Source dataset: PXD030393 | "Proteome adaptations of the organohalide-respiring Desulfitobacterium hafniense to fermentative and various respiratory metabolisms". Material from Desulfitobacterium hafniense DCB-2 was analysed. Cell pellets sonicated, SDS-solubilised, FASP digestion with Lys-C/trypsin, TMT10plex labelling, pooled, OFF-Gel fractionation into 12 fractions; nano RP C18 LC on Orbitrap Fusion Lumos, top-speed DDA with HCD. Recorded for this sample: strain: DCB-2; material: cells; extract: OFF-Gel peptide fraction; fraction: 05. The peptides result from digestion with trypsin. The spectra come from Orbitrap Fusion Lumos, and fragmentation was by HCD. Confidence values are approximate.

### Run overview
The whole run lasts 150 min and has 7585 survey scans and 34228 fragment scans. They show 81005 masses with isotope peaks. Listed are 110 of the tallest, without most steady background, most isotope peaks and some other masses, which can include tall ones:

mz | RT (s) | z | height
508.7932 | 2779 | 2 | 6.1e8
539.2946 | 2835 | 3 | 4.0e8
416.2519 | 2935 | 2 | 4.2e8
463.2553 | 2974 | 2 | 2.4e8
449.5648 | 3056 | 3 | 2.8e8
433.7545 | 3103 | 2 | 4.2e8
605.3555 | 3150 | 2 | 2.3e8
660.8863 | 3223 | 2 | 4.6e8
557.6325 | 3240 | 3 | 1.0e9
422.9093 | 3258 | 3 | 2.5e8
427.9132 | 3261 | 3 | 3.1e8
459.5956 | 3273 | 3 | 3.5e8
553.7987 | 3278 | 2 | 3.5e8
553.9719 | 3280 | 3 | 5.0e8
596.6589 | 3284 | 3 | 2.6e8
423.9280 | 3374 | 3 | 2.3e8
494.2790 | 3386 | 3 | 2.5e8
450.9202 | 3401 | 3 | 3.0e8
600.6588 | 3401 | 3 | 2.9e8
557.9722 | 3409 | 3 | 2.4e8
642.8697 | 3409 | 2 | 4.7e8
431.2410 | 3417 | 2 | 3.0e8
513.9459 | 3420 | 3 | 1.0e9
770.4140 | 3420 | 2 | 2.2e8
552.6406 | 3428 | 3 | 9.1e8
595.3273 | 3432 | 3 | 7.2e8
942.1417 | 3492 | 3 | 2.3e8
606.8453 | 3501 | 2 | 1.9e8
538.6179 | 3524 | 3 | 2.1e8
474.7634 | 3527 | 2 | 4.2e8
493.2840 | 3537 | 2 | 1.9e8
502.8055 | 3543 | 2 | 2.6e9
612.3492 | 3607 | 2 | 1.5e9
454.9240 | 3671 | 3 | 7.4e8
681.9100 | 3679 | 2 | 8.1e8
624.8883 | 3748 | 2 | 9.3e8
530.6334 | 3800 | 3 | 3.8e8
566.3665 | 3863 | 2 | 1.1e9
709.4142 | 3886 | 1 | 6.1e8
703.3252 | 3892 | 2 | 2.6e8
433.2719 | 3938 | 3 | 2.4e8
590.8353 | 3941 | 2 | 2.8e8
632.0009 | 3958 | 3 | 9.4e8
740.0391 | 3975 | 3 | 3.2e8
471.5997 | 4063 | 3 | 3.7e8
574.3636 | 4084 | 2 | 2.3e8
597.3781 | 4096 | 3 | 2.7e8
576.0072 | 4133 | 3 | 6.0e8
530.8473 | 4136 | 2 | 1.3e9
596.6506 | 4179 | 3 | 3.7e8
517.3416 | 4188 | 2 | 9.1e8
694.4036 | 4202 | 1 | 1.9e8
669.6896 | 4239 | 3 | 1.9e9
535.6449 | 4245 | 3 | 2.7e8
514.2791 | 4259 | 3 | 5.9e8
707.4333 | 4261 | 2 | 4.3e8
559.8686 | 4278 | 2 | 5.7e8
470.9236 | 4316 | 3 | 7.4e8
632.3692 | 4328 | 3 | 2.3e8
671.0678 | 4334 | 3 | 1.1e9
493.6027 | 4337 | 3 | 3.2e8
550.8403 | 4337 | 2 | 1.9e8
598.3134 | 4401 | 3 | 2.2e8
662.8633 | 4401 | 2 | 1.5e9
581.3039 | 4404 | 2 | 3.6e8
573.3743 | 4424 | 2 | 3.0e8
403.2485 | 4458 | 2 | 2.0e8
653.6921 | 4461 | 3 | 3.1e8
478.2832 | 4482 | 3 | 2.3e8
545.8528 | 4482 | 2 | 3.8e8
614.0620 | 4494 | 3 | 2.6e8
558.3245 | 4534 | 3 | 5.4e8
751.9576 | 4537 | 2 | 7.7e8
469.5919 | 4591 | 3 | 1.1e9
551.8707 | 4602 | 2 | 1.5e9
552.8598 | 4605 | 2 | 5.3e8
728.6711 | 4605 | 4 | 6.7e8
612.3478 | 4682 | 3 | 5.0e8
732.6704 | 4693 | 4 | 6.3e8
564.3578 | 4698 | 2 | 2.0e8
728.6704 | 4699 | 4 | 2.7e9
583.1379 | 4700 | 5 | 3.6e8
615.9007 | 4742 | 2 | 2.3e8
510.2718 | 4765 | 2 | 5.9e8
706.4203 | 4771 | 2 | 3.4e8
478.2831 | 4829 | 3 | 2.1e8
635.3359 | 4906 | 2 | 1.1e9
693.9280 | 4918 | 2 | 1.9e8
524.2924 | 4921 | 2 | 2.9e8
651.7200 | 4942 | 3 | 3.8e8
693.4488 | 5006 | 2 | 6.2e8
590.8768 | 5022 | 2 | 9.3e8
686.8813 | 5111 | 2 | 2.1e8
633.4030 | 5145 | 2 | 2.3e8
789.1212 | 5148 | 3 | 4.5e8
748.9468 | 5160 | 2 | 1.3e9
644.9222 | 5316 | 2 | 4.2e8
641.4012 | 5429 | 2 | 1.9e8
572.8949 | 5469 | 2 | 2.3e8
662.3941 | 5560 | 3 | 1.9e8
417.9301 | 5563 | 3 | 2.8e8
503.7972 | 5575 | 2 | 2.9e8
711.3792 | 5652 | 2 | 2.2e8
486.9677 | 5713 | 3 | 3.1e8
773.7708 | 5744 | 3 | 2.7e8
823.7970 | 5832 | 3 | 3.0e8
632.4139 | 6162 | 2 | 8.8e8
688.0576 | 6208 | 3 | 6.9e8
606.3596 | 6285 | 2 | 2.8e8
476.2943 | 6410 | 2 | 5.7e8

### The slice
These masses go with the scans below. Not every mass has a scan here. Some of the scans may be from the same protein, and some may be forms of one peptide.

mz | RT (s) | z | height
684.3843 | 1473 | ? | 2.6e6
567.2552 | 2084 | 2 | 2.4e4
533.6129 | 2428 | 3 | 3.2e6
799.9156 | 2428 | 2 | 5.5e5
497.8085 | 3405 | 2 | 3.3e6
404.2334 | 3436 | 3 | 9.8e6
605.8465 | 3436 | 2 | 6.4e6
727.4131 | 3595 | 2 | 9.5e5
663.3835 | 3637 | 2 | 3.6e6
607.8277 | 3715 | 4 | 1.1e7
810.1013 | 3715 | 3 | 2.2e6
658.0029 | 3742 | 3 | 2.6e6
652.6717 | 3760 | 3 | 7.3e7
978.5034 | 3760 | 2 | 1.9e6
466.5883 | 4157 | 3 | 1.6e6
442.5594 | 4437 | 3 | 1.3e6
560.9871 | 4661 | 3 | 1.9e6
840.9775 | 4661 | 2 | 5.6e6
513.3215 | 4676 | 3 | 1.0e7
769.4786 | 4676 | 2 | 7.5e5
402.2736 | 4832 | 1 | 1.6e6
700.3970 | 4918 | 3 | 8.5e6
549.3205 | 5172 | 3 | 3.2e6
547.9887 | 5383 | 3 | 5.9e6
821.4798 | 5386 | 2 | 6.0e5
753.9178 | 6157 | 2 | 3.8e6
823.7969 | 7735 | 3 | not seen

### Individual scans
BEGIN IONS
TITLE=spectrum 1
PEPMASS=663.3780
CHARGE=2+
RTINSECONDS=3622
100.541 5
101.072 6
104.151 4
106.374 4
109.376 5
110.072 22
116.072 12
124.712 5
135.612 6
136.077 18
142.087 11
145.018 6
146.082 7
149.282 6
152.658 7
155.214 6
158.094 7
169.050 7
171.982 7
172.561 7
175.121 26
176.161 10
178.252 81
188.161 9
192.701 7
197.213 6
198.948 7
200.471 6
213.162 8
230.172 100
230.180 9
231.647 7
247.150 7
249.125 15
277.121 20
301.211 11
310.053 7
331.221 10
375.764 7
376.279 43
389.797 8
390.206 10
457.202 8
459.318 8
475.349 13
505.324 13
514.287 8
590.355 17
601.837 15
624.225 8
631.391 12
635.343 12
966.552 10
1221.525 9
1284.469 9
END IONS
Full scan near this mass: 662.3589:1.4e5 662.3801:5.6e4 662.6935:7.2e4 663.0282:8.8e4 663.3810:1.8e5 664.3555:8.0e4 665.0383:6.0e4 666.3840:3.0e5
Peak annotations: no assignments
Interpretation: no confident match

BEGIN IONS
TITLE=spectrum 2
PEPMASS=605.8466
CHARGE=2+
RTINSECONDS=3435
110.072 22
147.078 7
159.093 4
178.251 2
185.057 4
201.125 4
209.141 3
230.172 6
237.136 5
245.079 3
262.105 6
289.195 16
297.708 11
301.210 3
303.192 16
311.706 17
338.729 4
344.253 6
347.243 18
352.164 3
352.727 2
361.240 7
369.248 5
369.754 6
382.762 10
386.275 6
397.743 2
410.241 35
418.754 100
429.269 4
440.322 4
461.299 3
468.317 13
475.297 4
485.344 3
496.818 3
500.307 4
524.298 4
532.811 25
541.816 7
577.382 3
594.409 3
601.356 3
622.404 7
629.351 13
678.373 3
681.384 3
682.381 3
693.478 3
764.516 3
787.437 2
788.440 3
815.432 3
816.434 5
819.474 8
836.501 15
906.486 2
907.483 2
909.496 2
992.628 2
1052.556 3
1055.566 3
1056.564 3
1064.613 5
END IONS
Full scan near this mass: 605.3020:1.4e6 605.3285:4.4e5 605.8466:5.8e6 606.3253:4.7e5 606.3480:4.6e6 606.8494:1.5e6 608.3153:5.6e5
Peak annotations: [(110.072, "Imm-H"), (147.078, "y1"), (209.141, "internal VH-CO"), (230.172, "whole tag"), (237.136, "internal VH"), (245.079, "y2-NH3"), (262.105, "y2"), (352.164, "internal HVD"), (352.727, "b4-NH3^2+"), (361.240, "b4^2+"), (386.275, "b1"), (410.241, "b5-NH3^2+"), (418.754, "b5^2+"), (468.317, "b2-NH3"), (475.297, "b6^2+"), (485.344, "b2"), (524.298, "b7-NH3^2+"), (532.811, "b7^2+"), (594.409, "a3"), (622.404, "b3"), (819.474, "b5-NH3"), (836.501, "b5"), (1064.613, "b7")]
Interpretation: (tmt)-RVHVDIDQ [high, 99%]
Protein: RNA-binding protein KhpA (khpA, B8FRL5)

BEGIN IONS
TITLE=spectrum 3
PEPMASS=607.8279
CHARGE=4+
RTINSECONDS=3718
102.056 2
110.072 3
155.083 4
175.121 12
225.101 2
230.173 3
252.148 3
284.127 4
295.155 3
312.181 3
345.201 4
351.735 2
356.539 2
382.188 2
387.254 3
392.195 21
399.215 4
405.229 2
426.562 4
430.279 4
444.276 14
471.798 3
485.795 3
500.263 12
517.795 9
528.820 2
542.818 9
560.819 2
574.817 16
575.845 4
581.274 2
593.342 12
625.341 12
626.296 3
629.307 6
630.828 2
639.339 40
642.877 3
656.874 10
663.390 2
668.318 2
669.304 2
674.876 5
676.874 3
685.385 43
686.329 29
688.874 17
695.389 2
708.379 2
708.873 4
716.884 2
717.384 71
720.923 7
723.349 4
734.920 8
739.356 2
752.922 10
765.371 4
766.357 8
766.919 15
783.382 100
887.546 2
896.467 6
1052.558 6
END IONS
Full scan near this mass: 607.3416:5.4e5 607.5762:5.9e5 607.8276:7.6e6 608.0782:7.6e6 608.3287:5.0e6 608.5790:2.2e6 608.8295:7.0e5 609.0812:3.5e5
Peak annotations: [(102.056, "Imm-E"), (110.072, "Imm-H"), (155.083, "internal PG"), (175.121, "y1"), (225.101, "internal SH"), (230.173, "whole tag"), (284.127, "internal PGE"), (295.155, "y2-NH3"), (312.181, "y2"), (345.201, "b1"), (351.735, "b2^2+"), (382.188, "y3-NH3"), (387.254, "b3^2+"), (392.195, "y7^2+"), (399.215, "y3"), (444.276, "b4^2+"), (500.263, "y4"), (517.795, "b5^2+"), (574.817, "b6^2+"), (629.307, "y5"), (630.828, "b7-NH3^2+"), (639.339, "b7^2+"), (668.318, "y6-H2O"), (669.304, "y6-NH3"), (686.329, "y6"), (688.874, "b8^2+"), (708.379, "b9-H2O^2+"), (708.873, "b9-NH3^2+"), (717.384, "b9^2+"), (765.371, "y7-H2O"), (766.357, "y7-NH3"), (766.919, "b10^2+"), (783.382, "y7"), (887.546, "b4"), (896.467, "y8"), (1052.558, "y10")]
Interpretation: (tmt)-DK(tmt)ANM(ox)NEVGVIPGETSHR [high, 99%]
Protein: Iron-sulfur cluster carrier protein (Dhaf_3049, B8G011)

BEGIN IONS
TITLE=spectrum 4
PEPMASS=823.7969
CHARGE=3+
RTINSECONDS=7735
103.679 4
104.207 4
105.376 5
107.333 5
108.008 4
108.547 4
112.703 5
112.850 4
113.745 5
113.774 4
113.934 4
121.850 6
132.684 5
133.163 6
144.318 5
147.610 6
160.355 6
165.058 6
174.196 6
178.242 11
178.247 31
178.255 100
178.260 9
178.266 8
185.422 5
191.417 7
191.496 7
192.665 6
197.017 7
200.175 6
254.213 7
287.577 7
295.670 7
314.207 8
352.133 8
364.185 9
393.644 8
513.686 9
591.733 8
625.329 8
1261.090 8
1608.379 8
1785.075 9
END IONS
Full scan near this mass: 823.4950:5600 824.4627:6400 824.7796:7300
Peak annotations: no assignments
Interpretation: unassigned

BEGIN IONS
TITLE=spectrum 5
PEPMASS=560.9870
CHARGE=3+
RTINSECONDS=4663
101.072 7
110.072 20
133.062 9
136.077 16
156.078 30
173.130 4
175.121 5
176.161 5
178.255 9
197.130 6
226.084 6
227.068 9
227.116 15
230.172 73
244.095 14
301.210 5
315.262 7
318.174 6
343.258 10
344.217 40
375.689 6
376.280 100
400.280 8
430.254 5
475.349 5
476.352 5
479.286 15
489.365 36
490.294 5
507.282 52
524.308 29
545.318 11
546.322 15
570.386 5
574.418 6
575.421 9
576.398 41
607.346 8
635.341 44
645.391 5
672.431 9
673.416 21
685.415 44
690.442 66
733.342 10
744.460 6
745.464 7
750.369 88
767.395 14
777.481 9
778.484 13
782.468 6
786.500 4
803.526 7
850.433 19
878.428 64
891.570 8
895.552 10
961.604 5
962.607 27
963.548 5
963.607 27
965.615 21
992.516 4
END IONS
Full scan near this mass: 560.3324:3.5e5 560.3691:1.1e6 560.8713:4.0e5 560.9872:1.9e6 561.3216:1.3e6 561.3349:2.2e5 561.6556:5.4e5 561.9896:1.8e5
Peak annotations: [(101.072, "Imm-Q"), (136.077, "Imm-Y"), (230.172, "whole tag"), (244.095, "internal QD"), (344.217, "b1"), (376.280, "y1"), (479.286, "a2"), (489.365, "y2"), (507.282, "b2"), (576.398, "y3"), (607.346, "a3"), (635.341, "b3"), (672.431, "y4-H2O"), (673.416, "y4-NH3"), (690.442, "y4"), (733.342, "b4-NH3"), (750.369, "b4"), (786.500, "y5-NH3"), (803.526, "y5"), (850.433, "a5"), (878.428, "b5")]
Interpretation: (tmt)-NYQDQINSLK(tmt) [high, 99%]
Protein: Tetratricopeptide TPR_2 repeat protein (Dhaf_4917, B8G0H5)

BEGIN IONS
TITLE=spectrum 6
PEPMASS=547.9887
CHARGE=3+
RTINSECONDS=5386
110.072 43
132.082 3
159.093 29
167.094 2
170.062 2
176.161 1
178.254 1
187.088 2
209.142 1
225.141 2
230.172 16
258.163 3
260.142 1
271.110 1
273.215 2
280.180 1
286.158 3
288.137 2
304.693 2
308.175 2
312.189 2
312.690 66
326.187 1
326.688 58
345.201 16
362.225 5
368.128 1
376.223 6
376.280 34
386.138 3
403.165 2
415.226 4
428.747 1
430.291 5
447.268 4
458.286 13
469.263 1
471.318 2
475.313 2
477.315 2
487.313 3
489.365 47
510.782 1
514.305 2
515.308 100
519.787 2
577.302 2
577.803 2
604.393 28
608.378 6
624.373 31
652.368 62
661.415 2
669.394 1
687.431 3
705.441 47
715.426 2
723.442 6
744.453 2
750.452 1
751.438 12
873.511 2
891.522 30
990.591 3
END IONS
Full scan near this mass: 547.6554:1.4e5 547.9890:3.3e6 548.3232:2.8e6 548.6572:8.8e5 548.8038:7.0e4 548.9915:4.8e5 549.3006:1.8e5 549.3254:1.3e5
Peak annotations: [(110.072, "Imm-H"), (159.093, "Imm-W"), (230.172, "whole tag"), (258.163, "internal VW-CO"), (260.142, "internal WT-CO"), (286.158, "internal VW"), (288.137, "internal WT"), (308.175, "internal LGH"), (326.688, "b4^2+"), (345.201, "b1"), (376.223, "b5^2+"), (376.280, "y1"), (403.165, "internal WTD"), (430.291, "a2"), (458.286, "b2"), (469.263, "b6^2+"), (487.313, "a3"), (489.365, "y2"), (510.782, "b7-H2O^2+"), (515.308, "b3"), (519.787, "b7^2+"), (577.302, "b8^2+"), (577.803, "b8^2+ iso1"), (604.393, "y3"), (624.373, "a4"), (652.368, "b4"), (687.431, "y4-H2O"), (705.441, "y4"), (723.442, "a5"), (751.438, "b5"), (873.511, "y5-H2O"), (891.522, "y5"), (990.591, "y6")]
Interpretation: (tmt)-DLGHVWTDIK(tmt) [high, 99%]
Protein: Uncharacterized protein (Dhaf_0076, B8FY40)

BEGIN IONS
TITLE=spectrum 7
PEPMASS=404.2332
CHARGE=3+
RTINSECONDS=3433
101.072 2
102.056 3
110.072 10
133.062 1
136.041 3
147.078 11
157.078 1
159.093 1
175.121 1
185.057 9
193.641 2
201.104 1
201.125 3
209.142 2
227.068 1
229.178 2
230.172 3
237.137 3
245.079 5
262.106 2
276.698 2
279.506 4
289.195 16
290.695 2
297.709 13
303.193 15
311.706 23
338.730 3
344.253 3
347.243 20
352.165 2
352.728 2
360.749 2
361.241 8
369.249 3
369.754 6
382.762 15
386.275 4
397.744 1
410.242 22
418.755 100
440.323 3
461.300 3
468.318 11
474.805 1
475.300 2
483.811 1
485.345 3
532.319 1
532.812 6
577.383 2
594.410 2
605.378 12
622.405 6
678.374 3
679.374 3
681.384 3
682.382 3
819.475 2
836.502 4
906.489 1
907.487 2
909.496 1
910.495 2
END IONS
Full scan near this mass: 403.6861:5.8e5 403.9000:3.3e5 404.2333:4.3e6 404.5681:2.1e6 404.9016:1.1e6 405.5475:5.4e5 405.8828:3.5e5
Same neutral mass as scan 2, at another charge and at about the same time. Recurring here: that scan's b3, b4^2+, b5, b5^2+, b6^2+, b7^2+, y1 and y2.
Peak annotations: [(101.072, "Imm-Q"), (110.072, "Imm-H"), (147.078, "y1"), (193.641, "b1^2+"), (209.142, "internal VH-CO"), (230.172, "whole tag"), (237.137, "internal VH"), (245.079, "y2-NH3"), (262.106, "y2"), (303.193, "b3-NH3^2+"), (311.706, "b3^2+"), (352.165, "internal HVD"), (352.728, "b4-NH3^2+"), (361.241, "b4^2+"), (386.275, "b1"), (410.242, "b5-NH3^2+"), (418.755, "b5^2+"), (468.318, "b2-NH3"), (475.300, "b6^2+"), (485.345, "b2"), (532.812, "b7^2+"), (594.410, "a3"), (605.378, "b3-NH3"), (622.405, "b3"), (819.475, "b5-NH3"), (836.502, "b5")]
Interpretation: (tmt)-RVHVDIDQ [high, 99%]
Protein: RNA-binding protein KhpA (khpA, B8FRL5)

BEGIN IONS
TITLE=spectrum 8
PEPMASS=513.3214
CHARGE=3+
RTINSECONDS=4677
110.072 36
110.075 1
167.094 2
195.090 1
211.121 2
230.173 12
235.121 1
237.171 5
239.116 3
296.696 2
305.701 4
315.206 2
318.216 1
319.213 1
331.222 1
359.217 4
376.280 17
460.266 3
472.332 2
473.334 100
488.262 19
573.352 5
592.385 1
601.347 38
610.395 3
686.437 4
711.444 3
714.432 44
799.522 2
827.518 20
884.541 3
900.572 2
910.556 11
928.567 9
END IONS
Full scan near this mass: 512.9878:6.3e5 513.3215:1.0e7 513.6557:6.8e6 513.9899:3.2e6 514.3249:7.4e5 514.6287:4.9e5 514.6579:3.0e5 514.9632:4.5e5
Peak annotations: [(110.072, "Imm-H"), (211.121, "internal TH-CO"), (230.173, "whole tag"), (235.121, "internal HP"), (237.171, "y2^2+"), (239.116, "internal TH"), (305.701, "y3^2+"), (331.222, "a1"), (359.217, "b1"), (376.280, "y1"), (460.266, "a2"), (473.334, "y2"), (488.262, "b2"), (573.352, "a3"), (592.385, "y3-H2O"), (601.347, "b3"), (610.395, "y3"), (686.437, "a4"), (711.444, "y4"), (714.432, "b4"), (799.522, "a5"), (827.518, "b5"), (900.572, "a6"), (910.556, "b6-H2O"), (928.567, "b6")]
Interpretation: (tmt)-EELLLTHPK(tmt) [high, 99%]
Protein: Arsenate reductase and related (Dhaf_2937, B8FYN7)

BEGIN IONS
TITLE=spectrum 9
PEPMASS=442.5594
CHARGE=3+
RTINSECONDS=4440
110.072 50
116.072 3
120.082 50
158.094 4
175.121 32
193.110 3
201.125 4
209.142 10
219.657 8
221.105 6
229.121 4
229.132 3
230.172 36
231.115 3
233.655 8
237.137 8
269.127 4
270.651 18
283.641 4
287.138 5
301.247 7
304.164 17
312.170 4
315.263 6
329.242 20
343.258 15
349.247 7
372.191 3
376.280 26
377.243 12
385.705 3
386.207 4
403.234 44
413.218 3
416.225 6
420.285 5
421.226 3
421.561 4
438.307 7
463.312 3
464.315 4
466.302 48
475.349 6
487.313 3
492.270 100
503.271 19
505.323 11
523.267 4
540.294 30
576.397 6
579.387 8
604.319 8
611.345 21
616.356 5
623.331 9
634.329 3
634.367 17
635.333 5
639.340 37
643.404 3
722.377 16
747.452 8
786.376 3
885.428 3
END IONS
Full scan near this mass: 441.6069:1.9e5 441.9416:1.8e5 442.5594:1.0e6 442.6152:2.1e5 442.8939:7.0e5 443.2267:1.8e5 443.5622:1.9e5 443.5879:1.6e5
Peak annotations: [(110.072, "Imm-H"), (120.082, "Imm-F"), (158.094, "y1-NH3"), (175.121, "y1"), (201.125, "internal VE-CO"), (209.142, "internal HV-CO"), (229.121, "internal VE"), (230.172, "whole tag"), (237.137, "internal HV"), (270.651, "y4^2+"), (287.138, "y2-NH3"), (304.164, "y2"), (349.247, "a1"), (377.243, "b1"), (386.207, "y3-NH3"), (403.234, "y3"), (421.226, "p-CH4SO^3+"), (421.561, "p-CH4SO^3+ iso1"), (492.270, "b2"), (523.267, "y4-NH3"), (540.294, "y4"), (611.345, "a3"), (623.331, "y5-CH4SO"), (639.340, "b3"), (722.377, "b4-CH4SO"), (786.376, "b4"), (885.428, "y7-CH4SO")]
Interpretation: (tmt)-FDFM(ox)HVER [high, 99%]
Protein: TIGR02678 family protein (Dhaf_2034, B8FRF6)

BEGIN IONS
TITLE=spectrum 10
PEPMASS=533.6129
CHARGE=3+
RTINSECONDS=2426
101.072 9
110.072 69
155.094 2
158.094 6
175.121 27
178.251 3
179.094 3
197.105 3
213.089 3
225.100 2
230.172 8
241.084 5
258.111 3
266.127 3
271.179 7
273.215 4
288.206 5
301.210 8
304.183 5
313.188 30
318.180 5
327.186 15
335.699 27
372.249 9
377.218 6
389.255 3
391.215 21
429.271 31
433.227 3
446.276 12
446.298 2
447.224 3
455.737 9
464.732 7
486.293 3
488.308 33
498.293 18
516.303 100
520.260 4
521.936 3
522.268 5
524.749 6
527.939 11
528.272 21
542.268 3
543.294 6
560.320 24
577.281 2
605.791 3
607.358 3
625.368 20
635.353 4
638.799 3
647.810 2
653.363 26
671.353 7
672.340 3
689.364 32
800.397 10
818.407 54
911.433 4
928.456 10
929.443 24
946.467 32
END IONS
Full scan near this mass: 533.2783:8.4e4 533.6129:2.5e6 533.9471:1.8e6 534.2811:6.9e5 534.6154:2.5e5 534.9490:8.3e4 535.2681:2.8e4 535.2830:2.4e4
Peak annotations: [(101.072, "Imm-Q"), (110.072, "Imm-H"), (158.094, "y1-NH3"), (175.121, "y1"), (197.105, "internal SH-CO"), (225.100, "internal SH"), (230.172, "whole tag"), (258.111, "internal QE"), (266.127, "internal HQ"), (271.179, "y2-NH3"), (273.215, "a1"), (288.206, "y2"), (301.210, "b1"), (318.180, "b5-H2O^2+"), (327.186, "b5^2+"), (372.249, "b2"), (389.255, "y3"), (391.215, "b6^2+"), (429.271, "b3"), (446.276, "y4"), (447.224, "b7-NH3^2+"), (455.737, "b7^2+"), (464.732, "y8-H2O^2+"), (488.308, "a4"), (498.293, "b4-H2O"), (516.303, "b4"), (520.260, "b8^2+"), (527.939, "p-NH3^3+"), (528.272, "p-NH3^3+ iso1"), (542.268, "y9^2+"), (543.294, "y5-NH3"), (560.320, "y5"), (577.281, "b9^2+"), (605.791, "b10^2+"), (625.368, "a5"), (635.353, "b5-H2O"), (647.810, "b11-NH3^2+"), (653.363, "b5"), (671.353, "y6-H2O"), (672.340, "y6-NH3"), (689.364, "y6"), (800.397, "y7-H2O"), (818.407, "y7"), (928.456, "y8-H2O"), (929.443, "y8-NH3"), (946.467, "y8")]
Interpretation: (tmt)-AAGSHQEENGTLR [high, 99%]
Protein: PAS modulated sigma54 specific transcriptional regulator, Fis family (Dhaf_0604, B8FV24)

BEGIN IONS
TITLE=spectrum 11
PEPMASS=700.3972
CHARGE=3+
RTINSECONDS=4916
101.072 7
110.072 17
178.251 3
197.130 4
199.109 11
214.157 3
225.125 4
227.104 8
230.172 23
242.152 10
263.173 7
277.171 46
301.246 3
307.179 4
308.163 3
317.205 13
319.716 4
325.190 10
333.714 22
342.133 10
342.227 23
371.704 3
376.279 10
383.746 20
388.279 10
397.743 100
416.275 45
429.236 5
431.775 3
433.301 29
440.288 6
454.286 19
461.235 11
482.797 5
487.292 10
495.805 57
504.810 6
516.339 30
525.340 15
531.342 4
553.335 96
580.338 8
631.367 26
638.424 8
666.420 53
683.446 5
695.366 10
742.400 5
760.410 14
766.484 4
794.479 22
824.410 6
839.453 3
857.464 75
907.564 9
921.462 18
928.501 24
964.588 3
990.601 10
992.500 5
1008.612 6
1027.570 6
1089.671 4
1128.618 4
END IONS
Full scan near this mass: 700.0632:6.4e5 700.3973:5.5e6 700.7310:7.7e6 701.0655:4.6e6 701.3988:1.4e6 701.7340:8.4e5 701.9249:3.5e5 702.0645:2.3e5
Peak annotations: [(101.072, "Imm-Q"), (110.072, "Imm-H"), (199.109, "internal PE-CO"), (214.157, "internal LQ-CO"), (227.104, "internal PE"), (230.172, "whole tag"), (242.152, "internal LQ"), (277.171, "b3^2+"), (317.205, "b1"), (333.714, "b4^2+"), (342.133, "internal PED"), (376.279, "y1"), (388.279, "a2"), (397.743, "b5^2+"), (416.275, "b2"), (429.236, "y6-CH4SO^2+"), (433.301, "y2"), (454.286, "b6^2+"), (461.235, "y6^2+"), (495.805, "b7-H2O^2+"), (504.810, "b7^2+"), (516.339, "y3-CH4SO"), (525.340, "a3"), (553.335, "b3"), (580.338, "y3"), (631.367, "y4-CH4SO"), (638.424, "a4"), (666.420, "b4"), (695.366, "y4"), (760.410, "y5-CH4SO"), (766.484, "a5"), (794.479, "b5"), (824.410, "y5"), (857.464, "y6-CH4SO"), (907.564, "b6"), (921.462, "y6"), (928.501, "y7-CH4SO"), (990.601, "b7-H2O"), (992.500, "y7"), (1008.612, "b7"), (1027.570, "y8-CH4SO"), (1089.671, "b8-H2O"), (1128.618, "y9-CH4SO")]
Interpretation: (tmt)-SVHLQLTVAPEDM(ox)GK(tmt) [high, 99%]
Protein: RNA-binding protein KhpA (khpA, B8FRL5)

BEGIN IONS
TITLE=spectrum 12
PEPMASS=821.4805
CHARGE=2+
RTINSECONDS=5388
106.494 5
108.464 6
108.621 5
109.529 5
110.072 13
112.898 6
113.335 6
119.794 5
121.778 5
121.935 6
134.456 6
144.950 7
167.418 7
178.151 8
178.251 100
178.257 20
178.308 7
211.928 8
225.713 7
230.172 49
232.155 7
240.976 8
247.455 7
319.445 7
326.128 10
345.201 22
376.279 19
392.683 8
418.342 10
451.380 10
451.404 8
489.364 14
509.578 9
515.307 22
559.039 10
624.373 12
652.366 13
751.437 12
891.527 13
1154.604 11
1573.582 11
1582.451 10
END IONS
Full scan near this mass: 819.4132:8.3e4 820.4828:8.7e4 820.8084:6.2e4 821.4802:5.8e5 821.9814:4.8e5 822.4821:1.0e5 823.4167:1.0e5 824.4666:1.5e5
Same neutral mass as scan 6, at another charge and at about the same time. Shared peaks include that scan's b1, b3, b4, b5, y1, y2 and y5.
Peak annotations: [(110.072, "Imm-H"), (230.172, "whole tag"), (345.201, "b1"), (376.279, "y1"), (489.364, "y2"), (515.307, "b3"), (624.373, "a4"), (652.366, "b4"), (751.437, "b5"), (891.527, "y5")]
Interpretation: (tmt)-DLGHVWTDIK(tmt) [high, 99%]
Protein: Uncharacterized protein (Dhaf_0076, B8FY40)

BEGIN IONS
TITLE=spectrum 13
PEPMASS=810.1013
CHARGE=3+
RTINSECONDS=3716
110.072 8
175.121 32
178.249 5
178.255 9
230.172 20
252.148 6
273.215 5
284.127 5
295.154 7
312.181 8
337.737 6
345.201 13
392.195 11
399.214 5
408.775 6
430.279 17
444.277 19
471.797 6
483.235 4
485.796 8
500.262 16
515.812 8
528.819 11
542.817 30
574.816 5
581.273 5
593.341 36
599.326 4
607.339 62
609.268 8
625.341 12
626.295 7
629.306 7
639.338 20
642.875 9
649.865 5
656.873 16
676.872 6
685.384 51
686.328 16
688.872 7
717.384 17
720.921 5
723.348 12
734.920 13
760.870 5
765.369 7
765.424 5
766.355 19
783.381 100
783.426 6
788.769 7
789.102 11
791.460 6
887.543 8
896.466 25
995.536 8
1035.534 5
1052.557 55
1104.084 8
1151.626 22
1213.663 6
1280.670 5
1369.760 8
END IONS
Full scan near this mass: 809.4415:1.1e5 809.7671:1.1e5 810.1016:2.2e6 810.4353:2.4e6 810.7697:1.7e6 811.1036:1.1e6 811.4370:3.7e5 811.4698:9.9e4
The same neutral mass as scan 3, in a different charge state and at about the same time. Shared peaks include that scan's y3, y4, y5, y6, y7, y7^2+, y8 and y10.
Peak annotations: [(110.072, "Imm-H"), (175.121, "y1"), (230.172, "whole tag"), (284.127, "internal PGE"), (295.154, "y2-NH3"), (312.181, "y2"), (345.201, "b1"), (392.195, "y7^2+"), (399.214, "y3"), (444.277, "b4^2+"), (483.235, "y4-NH3"), (500.262, "y4"), (574.816, "b6^2+"), (609.268, "internal PGETSH"), (629.306, "y5"), (639.338, "b7^2+"), (686.328, "y6"), (688.872, "b8^2+"), (717.384, "b9^2+"), (765.369, "y7-H2O"), (766.355, "y7-NH3"), (783.381, "y7"), (788.769, "p-CH4SO^3+"), (789.102, "p-CH4SO^3+ iso1"), (887.543, "b4"), (896.466, "y8"), (995.536, "y9"), (1035.534, "y10-NH3"), (1052.557, "y10"), (1151.626, "y11"), (1213.663, "b7-CH4SO"), (1280.670, "y12"), (1369.760, "b9-CH4SO")]
Interpretation: (tmt)-DK(tmt)ANM(ox)NEVGVIPGETSHR [high, 99%]
Protein: Iron-sulfur cluster carrier protein (Dhaf_3049, B8G011)

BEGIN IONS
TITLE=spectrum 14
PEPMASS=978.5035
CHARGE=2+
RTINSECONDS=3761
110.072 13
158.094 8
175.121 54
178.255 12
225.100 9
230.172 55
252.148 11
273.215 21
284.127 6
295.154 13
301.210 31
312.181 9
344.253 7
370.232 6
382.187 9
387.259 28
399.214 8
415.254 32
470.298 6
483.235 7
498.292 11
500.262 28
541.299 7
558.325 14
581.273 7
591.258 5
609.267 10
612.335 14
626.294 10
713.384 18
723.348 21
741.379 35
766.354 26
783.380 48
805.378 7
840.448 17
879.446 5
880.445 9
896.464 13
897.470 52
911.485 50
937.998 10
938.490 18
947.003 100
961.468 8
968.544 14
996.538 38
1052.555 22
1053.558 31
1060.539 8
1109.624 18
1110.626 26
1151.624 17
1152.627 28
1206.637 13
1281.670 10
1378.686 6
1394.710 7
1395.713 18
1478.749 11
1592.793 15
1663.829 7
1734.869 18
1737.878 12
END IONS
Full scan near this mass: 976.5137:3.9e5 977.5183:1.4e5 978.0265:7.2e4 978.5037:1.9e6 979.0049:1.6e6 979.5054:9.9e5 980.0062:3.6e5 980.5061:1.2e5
Relative to scan 13, the neutral mass is about 472.29 Da lighter. Recurring here: scan 13's y1, y2, y3, y4, y7, y8, y10 and y11. Moved by the same mass: scan 13's b4 to 415.254 (b2 here).
Peak annotations: [(110.072, "Imm-H"), (158.094, "y1-NH3"), (175.121, "y1"), (230.172, "whole tag"), (273.215, "a1"), (284.127, "internal PGE"), (295.154, "y2-NH3"), (301.210, "b1"), (312.181, "y2"), (382.187, "y3-NH3"), (387.259, "a2"), (399.214, "y3"), (415.254, "b2"), (483.235, "y4-NH3"), (498.292, "b3-CH4SO"), (500.262, "y4"), (609.267, "internal PGETSH"), (612.335, "b4-CH4SO"), (741.379, "b5-CH4SO"), (766.354, "y7-NH3"), (783.380, "y7"), (805.378, "b5"), (840.448, "b6-CH4SO"), (879.446, "y8-NH3"), (896.464, "y8"), (897.470, "b7-CH4SO"), (961.468, "b7"), (996.538, "b8-CH4SO"), (1052.555, "y10"), (1060.539, "b8"), (1109.624, "b9-CH4SO"), (1151.624, "y11"), (1394.710, "y13")]
Interpretation: (tmt)-ANM(ox)NEVGVIPGETSHR [high, 99%]
Protein: Iron-sulfur cluster carrier protein (Dhaf_3049, B8G011)

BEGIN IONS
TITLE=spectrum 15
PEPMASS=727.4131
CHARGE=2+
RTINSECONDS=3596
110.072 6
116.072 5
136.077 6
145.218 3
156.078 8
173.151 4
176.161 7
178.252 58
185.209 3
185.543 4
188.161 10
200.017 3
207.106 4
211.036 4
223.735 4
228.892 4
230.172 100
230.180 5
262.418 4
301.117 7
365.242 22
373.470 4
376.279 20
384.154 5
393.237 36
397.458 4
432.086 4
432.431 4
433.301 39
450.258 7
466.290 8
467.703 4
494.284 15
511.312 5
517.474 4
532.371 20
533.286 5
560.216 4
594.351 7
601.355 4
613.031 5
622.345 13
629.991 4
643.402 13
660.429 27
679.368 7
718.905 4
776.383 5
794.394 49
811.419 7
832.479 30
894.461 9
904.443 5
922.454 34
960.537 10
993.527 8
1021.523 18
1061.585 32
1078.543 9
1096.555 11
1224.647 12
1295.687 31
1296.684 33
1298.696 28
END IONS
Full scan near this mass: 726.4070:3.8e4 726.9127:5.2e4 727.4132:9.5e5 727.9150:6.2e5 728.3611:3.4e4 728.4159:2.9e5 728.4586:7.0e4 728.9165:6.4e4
Peak annotations: [(136.077, "Imm-Y"), (230.172, "whole tag"), (301.117, "internal QGD"), (365.242, "a1"), (376.279, "y1"), (393.237, "b1"), (433.301, "y2"), (466.290, "a2"), (494.284, "b2"), (532.371, "y3"), (594.351, "a3"), (622.345, "b3"), (643.402, "y4-NH3"), (660.429, "y4"), (679.368, "b4"), (718.905, "p-NH3^2+"), (776.383, "b5-H2O"), (794.394, "b5"), (832.479, "y6"), (894.461, "a6"), (904.443, "b6-H2O"), (922.454, "b6"), (960.537, "y7"), (993.527, "a7"), (1021.523, "b7"), (1061.585, "y8"), (1078.543, "b8")]
Interpretation: (tmt)-YTQGDQVGK(tmt) [high, 99%]
Protein: Penicillin-binding protein 2 (Dhaf_4348, B8FVF1)

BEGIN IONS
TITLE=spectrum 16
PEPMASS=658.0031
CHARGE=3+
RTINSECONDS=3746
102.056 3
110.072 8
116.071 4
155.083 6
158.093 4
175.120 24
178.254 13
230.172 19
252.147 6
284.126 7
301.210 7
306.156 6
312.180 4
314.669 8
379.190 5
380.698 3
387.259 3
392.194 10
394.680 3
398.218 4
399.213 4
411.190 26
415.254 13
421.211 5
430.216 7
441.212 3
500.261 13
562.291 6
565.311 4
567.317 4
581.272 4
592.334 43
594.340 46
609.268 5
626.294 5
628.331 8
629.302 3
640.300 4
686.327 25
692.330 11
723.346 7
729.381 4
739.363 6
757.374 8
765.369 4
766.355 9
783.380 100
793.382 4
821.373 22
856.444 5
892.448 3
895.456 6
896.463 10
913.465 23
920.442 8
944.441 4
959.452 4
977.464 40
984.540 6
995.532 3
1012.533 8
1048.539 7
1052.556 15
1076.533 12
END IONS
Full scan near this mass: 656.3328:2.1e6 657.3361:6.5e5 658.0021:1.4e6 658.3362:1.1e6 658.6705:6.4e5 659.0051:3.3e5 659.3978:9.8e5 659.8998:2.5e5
Relative to scan 14, the neutral mass is about 16.00 Da heavier. Recurring here: scan 14's b2, y1, y2, y3, y4, y7, y8 and y10. Moved by the same mass: scan 14's b5 to 821.373, b7 to 977.464, b8 to 1076.533.
Peak annotations: [(102.056, "Imm-E"), (110.072, "Imm-H"), (155.083, "internal PG"), (158.093, "y1-NH3"), (175.120, "y1"), (230.172, "whole tag"), (284.126, "internal PGE"), (301.210, "b1"), (312.180, "y2"), (387.259, "a2"), (392.194, "y7^2+"), (399.213, "y3"), (415.254, "b2"), (500.261, "y4"), (567.317, "y11-H2O^2+"), (609.268, "internal PGETSH"), (629.302, "y5"), (686.327, "y6"), (692.330, "b4"), (765.369, "y7-H2O"), (766.355, "y7-NH3"), (783.380, "y7"), (793.382, "a5"), (821.373, "b5"), (892.448, "a6"), (896.463, "y8"), (920.442, "b6"), (959.452, "b7-H2O"), (977.464, "b7"), (995.532, "y9"), (1048.539, "a8"), (1052.556, "y10"), (1076.533, "b8")]
Interpretation: (tmt)-ANM(diox)NEVGVIPGETSHR [fairly high, 90%]
Protein: Iron-sulfur cluster carrier protein (Dhaf_3049, B8G011)

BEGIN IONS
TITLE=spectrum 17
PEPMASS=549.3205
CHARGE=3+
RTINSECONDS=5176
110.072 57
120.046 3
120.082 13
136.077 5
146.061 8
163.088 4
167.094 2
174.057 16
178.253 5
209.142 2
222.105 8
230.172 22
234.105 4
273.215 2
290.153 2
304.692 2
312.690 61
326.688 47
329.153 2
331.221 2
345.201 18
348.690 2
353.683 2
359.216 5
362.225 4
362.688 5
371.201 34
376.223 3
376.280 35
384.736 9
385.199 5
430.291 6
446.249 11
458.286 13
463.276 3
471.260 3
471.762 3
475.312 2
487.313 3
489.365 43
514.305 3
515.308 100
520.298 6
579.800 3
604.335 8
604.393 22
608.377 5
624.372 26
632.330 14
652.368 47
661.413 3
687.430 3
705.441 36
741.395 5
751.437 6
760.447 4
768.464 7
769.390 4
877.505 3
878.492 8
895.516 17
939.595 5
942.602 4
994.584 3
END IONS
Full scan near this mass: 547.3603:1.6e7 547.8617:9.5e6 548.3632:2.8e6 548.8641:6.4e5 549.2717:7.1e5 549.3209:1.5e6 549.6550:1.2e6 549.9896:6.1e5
Against scan 12, this peptide measures about 3.99 Da heavier. The peaks in common include that scan's b1, b3, b4, b5, y1 and y2. Moved by the same mass: scan 12's y5 to 895.516.
Peak annotations: [(110.072, "Imm-H"), (230.172, "whole tag"), (290.153, "internal VW(kyn)"), (326.688, "b4^2+"), (345.201, "b1"), (376.223, "b5^2+"), (376.280, "y1"), (430.291, "a2"), (458.286, "b2"), (471.260, "b6^2+"), (471.762, "b6^2+ iso1"), (487.313, "a3"), (489.365, "y2"), (515.308, "b3"), (604.393, "y3"), (624.372, "a4"), (652.368, "b4"), (687.430, "y4-H2O"), (705.441, "y4"), (751.437, "b5"), (877.505, "y5-H2O"), (878.492, "y5-NH3"), (895.516, "y5"), (994.584, "y6")]
Interpretation: (tmt)-DLGHVW(kyn)TDIK(tmt) [fairly high, 90%]
Protein: Uncharacterized protein (Dhaf_0076, B8FY40)

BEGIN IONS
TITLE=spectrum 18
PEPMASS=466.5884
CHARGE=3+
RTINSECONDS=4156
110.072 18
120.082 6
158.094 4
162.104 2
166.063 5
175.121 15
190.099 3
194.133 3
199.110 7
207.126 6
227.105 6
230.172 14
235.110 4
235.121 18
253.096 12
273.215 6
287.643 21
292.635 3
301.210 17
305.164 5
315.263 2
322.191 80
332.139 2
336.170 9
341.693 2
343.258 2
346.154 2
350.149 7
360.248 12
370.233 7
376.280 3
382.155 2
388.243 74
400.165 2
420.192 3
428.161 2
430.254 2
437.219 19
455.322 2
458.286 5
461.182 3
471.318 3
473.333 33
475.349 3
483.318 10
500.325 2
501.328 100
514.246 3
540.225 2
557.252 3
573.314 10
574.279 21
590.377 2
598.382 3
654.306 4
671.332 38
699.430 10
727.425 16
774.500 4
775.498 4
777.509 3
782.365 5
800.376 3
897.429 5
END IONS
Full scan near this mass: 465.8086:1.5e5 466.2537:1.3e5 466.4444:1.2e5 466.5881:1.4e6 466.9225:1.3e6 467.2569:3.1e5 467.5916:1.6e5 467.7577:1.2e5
Peak annotations: [(110.072, "Imm-H"), (120.082, "Imm-F"), (158.094, "y1-NH3"), (175.121, "y1"), (199.110, "internal PE-CO"), (207.126, "internal PH-CO"), (227.105, "internal PE"), (230.172, "whole tag"), (235.121, "internal PH"), (253.096, "internal HD"), (273.215, "a1"), (287.643, "y4^2+"), (301.210, "b1"), (305.164, "y2-NH3"), (322.191, "y2"), (336.170, "y5^2+"), (350.149, "internal PHD"), (360.248, "a2"), (370.233, "b2-H2O"), (388.243, "b2"), (400.165, "internal HDF"), (420.192, "y3-NH3"), (437.219, "y3"), (473.333, "a3"), (483.318, "b3-H2O"), (501.328, "b3"), (557.252, "y4-NH3"), (574.279, "y4"), (598.382, "b4"), (654.306, "y5-NH3"), (671.332, "y5"), (699.430, "a5"), (727.425, "b5"), (782.365, "y6-H2O"), (800.376, "y6"), (897.429, "y7")]
Interpretation: (tmt)-ASLPEPHDFR [high, 99%]
Protein: Cd(2+)-exporting ATPase (Dhaf_0093, B8FY57)

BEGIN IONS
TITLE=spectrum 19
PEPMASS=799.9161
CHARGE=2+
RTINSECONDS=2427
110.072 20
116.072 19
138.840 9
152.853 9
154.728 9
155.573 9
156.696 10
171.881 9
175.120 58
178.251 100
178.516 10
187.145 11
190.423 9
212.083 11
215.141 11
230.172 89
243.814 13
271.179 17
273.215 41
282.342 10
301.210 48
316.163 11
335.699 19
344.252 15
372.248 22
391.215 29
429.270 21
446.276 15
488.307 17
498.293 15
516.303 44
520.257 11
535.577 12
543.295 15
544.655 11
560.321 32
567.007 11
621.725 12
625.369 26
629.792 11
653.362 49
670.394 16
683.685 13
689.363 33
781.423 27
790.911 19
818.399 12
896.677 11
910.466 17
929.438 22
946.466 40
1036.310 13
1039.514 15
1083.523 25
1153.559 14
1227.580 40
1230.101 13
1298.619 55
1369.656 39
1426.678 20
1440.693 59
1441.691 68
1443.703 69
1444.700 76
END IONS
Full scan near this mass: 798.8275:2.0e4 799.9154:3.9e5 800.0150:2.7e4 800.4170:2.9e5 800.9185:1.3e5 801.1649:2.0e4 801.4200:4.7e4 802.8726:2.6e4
Same neutral mass as scan 10, at another charge and at about the same time. Shared peaks include scan 10's b6^2+, b8^2+, y1, y4, y5, y6, y7 and y8.
Peak annotations: [(110.072, "Imm-H"), (175.120, "y1"), (187.145, "internal TL-CO"), (215.141, "internal TL"), (230.172, "whole tag"), (271.179, "y2-NH3"), (273.215, "a1"), (301.210, "b1"), (344.252, "a2"), (372.248, "b2"), (391.215, "b6^2+"), (429.270, "b3"), (446.276, "y4"), (488.307, "a4"), (498.293, "b4-H2O"), (516.303, "b4"), (520.257, "b8^2+"), (543.295, "y5-NH3"), (560.321, "y5"), (625.369, "a5"), (653.362, "b5"), (689.363, "y6"), (781.423, "b6"), (790.911, "p-H2O^2+"), (818.399, "y7"), (910.466, "b7"), (929.438, "y8-NH3"), (946.466, "y8"), (1039.514, "b8"), (1083.523, "y9"), (1153.559, "b9"), (1227.580, "y11"), (1298.619, "y12")]
Interpretation: (tmt)-AAGSHQEENGTLR [high, 99%]
Protein: PAS modulated sigma54 specific transcriptional regulator, Fis family (Dhaf_0604, B8FV24)

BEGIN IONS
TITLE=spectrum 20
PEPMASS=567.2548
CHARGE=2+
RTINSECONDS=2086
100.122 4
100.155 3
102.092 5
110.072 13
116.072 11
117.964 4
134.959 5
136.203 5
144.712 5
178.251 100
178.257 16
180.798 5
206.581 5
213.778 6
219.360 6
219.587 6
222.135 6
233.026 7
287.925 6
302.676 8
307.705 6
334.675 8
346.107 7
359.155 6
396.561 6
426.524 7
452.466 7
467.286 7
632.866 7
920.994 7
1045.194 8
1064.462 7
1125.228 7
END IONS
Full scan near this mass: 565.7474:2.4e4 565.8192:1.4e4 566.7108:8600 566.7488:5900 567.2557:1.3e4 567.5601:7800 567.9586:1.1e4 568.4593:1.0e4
Peak annotations: no assignments
Interpretation: unknown

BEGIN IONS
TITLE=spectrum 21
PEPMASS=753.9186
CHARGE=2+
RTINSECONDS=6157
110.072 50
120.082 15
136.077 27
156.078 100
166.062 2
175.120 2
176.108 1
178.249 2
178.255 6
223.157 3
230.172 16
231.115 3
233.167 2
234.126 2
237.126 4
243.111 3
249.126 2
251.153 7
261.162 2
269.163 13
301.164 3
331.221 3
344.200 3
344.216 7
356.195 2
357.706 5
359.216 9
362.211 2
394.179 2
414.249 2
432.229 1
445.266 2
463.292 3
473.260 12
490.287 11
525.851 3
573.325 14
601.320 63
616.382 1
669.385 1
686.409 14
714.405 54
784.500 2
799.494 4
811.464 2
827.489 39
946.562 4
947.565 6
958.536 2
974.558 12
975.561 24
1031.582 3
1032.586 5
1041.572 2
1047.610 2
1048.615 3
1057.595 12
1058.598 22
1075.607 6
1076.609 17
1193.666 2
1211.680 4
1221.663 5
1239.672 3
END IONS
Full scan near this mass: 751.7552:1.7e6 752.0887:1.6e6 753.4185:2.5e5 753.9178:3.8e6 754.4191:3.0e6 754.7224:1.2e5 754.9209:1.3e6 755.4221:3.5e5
Peak annotations: [(110.072, "Imm-H"), (120.082, "Imm-F"), (136.077, "Imm-Y"), (156.078, "y1"), (230.172, "whole tag"), (231.115, "internal FT-H2O"), (233.167, "internal LF-CO"), (243.111, "internal NQ"), (249.126, "internal FT"), (251.153, "y2-H2O"), (261.162, "internal LF"), (269.163, "y2"), (331.221, "a1"), (344.200, "internal LFT-H2O"), (356.195, "internal NQI"), (359.216, "b1"), (362.211, "internal LFT"), (432.229, "y3"), (445.266, "a2"), (473.260, "b2"), (573.325, "a3"), (601.320, "b3"), (686.409, "a4"), (714.405, "b4"), (799.494, "a5"), (827.489, "b5"), (946.562, "a6"), (974.558, "b6"), (1047.610, "a7"), (1057.595, "b7-H2O"), (1075.607, "b7")]
Interpretation: (tmt)-ENQILFTYLH [high, 99%]
Protein: Alanine dehydrogenase (Dhaf_2068, B8FRW7)

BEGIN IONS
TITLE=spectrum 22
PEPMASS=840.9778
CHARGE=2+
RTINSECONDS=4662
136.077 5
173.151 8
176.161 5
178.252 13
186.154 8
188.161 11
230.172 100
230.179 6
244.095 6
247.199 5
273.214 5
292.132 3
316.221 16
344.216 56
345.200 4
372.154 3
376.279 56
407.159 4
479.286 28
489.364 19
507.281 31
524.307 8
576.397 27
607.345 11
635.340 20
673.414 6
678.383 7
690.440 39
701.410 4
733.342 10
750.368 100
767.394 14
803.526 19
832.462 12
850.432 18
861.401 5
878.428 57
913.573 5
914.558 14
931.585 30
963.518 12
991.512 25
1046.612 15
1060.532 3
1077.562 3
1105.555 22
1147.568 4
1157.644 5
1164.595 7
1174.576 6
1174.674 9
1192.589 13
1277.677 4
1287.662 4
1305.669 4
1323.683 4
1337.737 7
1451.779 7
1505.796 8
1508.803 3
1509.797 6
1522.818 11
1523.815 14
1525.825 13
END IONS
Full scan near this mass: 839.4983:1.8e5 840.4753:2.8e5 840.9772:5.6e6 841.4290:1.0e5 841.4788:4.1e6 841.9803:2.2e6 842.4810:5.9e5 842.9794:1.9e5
Same neutral mass as scan 5, in a different charge state and at about the same time. Shared peaks include scan 5's b3, b4, b5, y1, y2, y3, y4 and y5.
Peak annotations: [(136.077, "Imm-Y"), (230.172, "whole tag"), (244.095, "internal QD"), (292.132, "internal YQ"), (316.221, "a1"), (344.216, "b1"), (372.154, "internal QDQ"), (376.279, "y1"), (407.159, "internal YQD"), (479.286, "a2"), (489.364, "y2"), (507.281, "b2"), (576.397, "y3"), (607.345, "a3"), (635.340, "b3"), (673.414, "y4-NH3"), (690.440, "y4"), (733.342, "b4-NH3"), (750.368, "b4"), (803.526, "y5"), (832.462, "p-NH3^2+"), (850.432, "a5"), (861.401, "b5-NH3"), (878.428, "b5"), (913.573, "y6-H2O"), (914.558, "y6-NH3"), (931.585, "y6"), (963.518, "a6"), (991.512, "b6"), (1046.612, "y7"), (1077.562, "a7"), (1105.555, "b7"), (1157.644, "y8-NH3"), (1164.595, "a8"), (1174.576, "b8-H2O"), (1174.674, "y8"), (1192.589, "b8"), (1277.677, "a9"), (1287.662, "b9-H2O"), (1305.669, "b9"), (1337.737, "y9")]
Interpretation: (tmt)-NYQDQINSLK(tmt) [high, 99%]
Protein: Tetratricopeptide TPR_2 repeat protein (Dhaf_4917, B8G0H5)

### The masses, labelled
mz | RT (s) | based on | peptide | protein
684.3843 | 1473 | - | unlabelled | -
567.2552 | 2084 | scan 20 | unlabelled | -
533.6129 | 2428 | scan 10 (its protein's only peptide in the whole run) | (tmt)-AAGSHQEENGTLR | PAS modulated sigma54 specific transcriptional regulator, Fis family (B8FV24) (rests on one peptide)
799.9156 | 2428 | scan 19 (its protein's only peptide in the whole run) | (tmt)-AAGSHQEENGTLR | PAS modulated sigma54 specific transcriptional regulator, Fis family (B8FV24) (rests on one peptide)
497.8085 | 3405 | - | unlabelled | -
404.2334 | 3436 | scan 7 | (tmt)-RVHVDIDQ | khpA
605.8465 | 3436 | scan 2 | (tmt)-RVHVDIDQ | khpA
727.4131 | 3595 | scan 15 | (tmt)-YTQGDQVGK(tmt) | Penicillin-binding protein 2 (B8FVF1)
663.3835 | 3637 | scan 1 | unlabelled | -
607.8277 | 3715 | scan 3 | (tmt)-DK(tmt)ANM(ox)NEVGVIPGETSHR | Iron-sulfur cluster carrier protein (B8G011)
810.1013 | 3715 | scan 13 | (tmt)-DK(tmt)ANM(ox)NEVGVIPGETSHR | Iron-sulfur cluster carrier protein (B8G011)
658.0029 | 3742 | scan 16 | (tmt)-ANM(diox)NEVGVIPGETSHR | Iron-sulfur cluster carrier protein (B8G011)
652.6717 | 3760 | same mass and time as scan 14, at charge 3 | (tmt)-ANM(ox)NEVGVIPGETSHR | Iron-sulfur cluster carrier protein (B8G011)
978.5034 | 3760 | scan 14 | (tmt)-ANM(ox)NEVGVIPGETSHR | Iron-sulfur cluster carrier protein (B8G011)
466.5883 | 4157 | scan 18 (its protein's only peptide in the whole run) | (tmt)-ASLPEPHDFR | Cd(2+)-exporting ATPase (B8FY57) (rests on one peptide)
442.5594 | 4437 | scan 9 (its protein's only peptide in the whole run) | (tmt)-FDFM(ox)HVER | TIGR02678 family protein (B8FRF6) (rests on one peptide)
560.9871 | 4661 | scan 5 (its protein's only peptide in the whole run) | (tmt)-NYQDQINSLK(tmt) | Tetratricopeptide TPR_2 repeat protein (B8G0H5) (rests on one peptide)
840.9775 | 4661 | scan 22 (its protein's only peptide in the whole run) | (tmt)-NYQDQINSLK(tmt) | Tetratricopeptide TPR_2 repeat protein (B8G0H5) (rests on one peptide)
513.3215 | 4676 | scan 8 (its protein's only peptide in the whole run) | (tmt)-EELLLTHPK(tmt) | Arsenate reductase and related (B8FYN7) (rests on one peptide)
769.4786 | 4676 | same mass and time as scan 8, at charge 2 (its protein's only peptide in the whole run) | (tmt)-EELLLTHPK(tmt) | Arsenate reductase and related (B8FYN7) (rests on one peptide)
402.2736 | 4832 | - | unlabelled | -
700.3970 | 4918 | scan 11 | (tmt)-SVHLQLTVAPEDM(ox)GK(tmt) | khpA
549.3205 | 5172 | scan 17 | (tmt)-DLGHVW(kyn)TDIK(tmt) | Uncharacterized protein (B8FY40)
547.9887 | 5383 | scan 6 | (tmt)-DLGHVWTDIK(tmt) | Uncharacterized protein (B8FY40)
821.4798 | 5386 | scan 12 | (tmt)-DLGHVWTDIK(tmt) | Uncharacterized protein (B8FY40)
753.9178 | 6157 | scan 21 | (tmt)-ENQILFTYLH | Alanine dehydrogenase (B8FRW7)
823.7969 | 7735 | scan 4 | unlabelled | -

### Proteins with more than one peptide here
- Scans 2, 7 and 11: 2 peptides of RNA-binding protein KhpA (khpA, B8FRL5). These scans cover residues 29-43 and 69-76 of its 76 residues.
- Scans 3, 13, 14 and 16: 2 peptides of Iron-sulfur cluster carrier protein (Dhaf_3049, B8G011). These scans cover residues 88-105 of its 281 residues.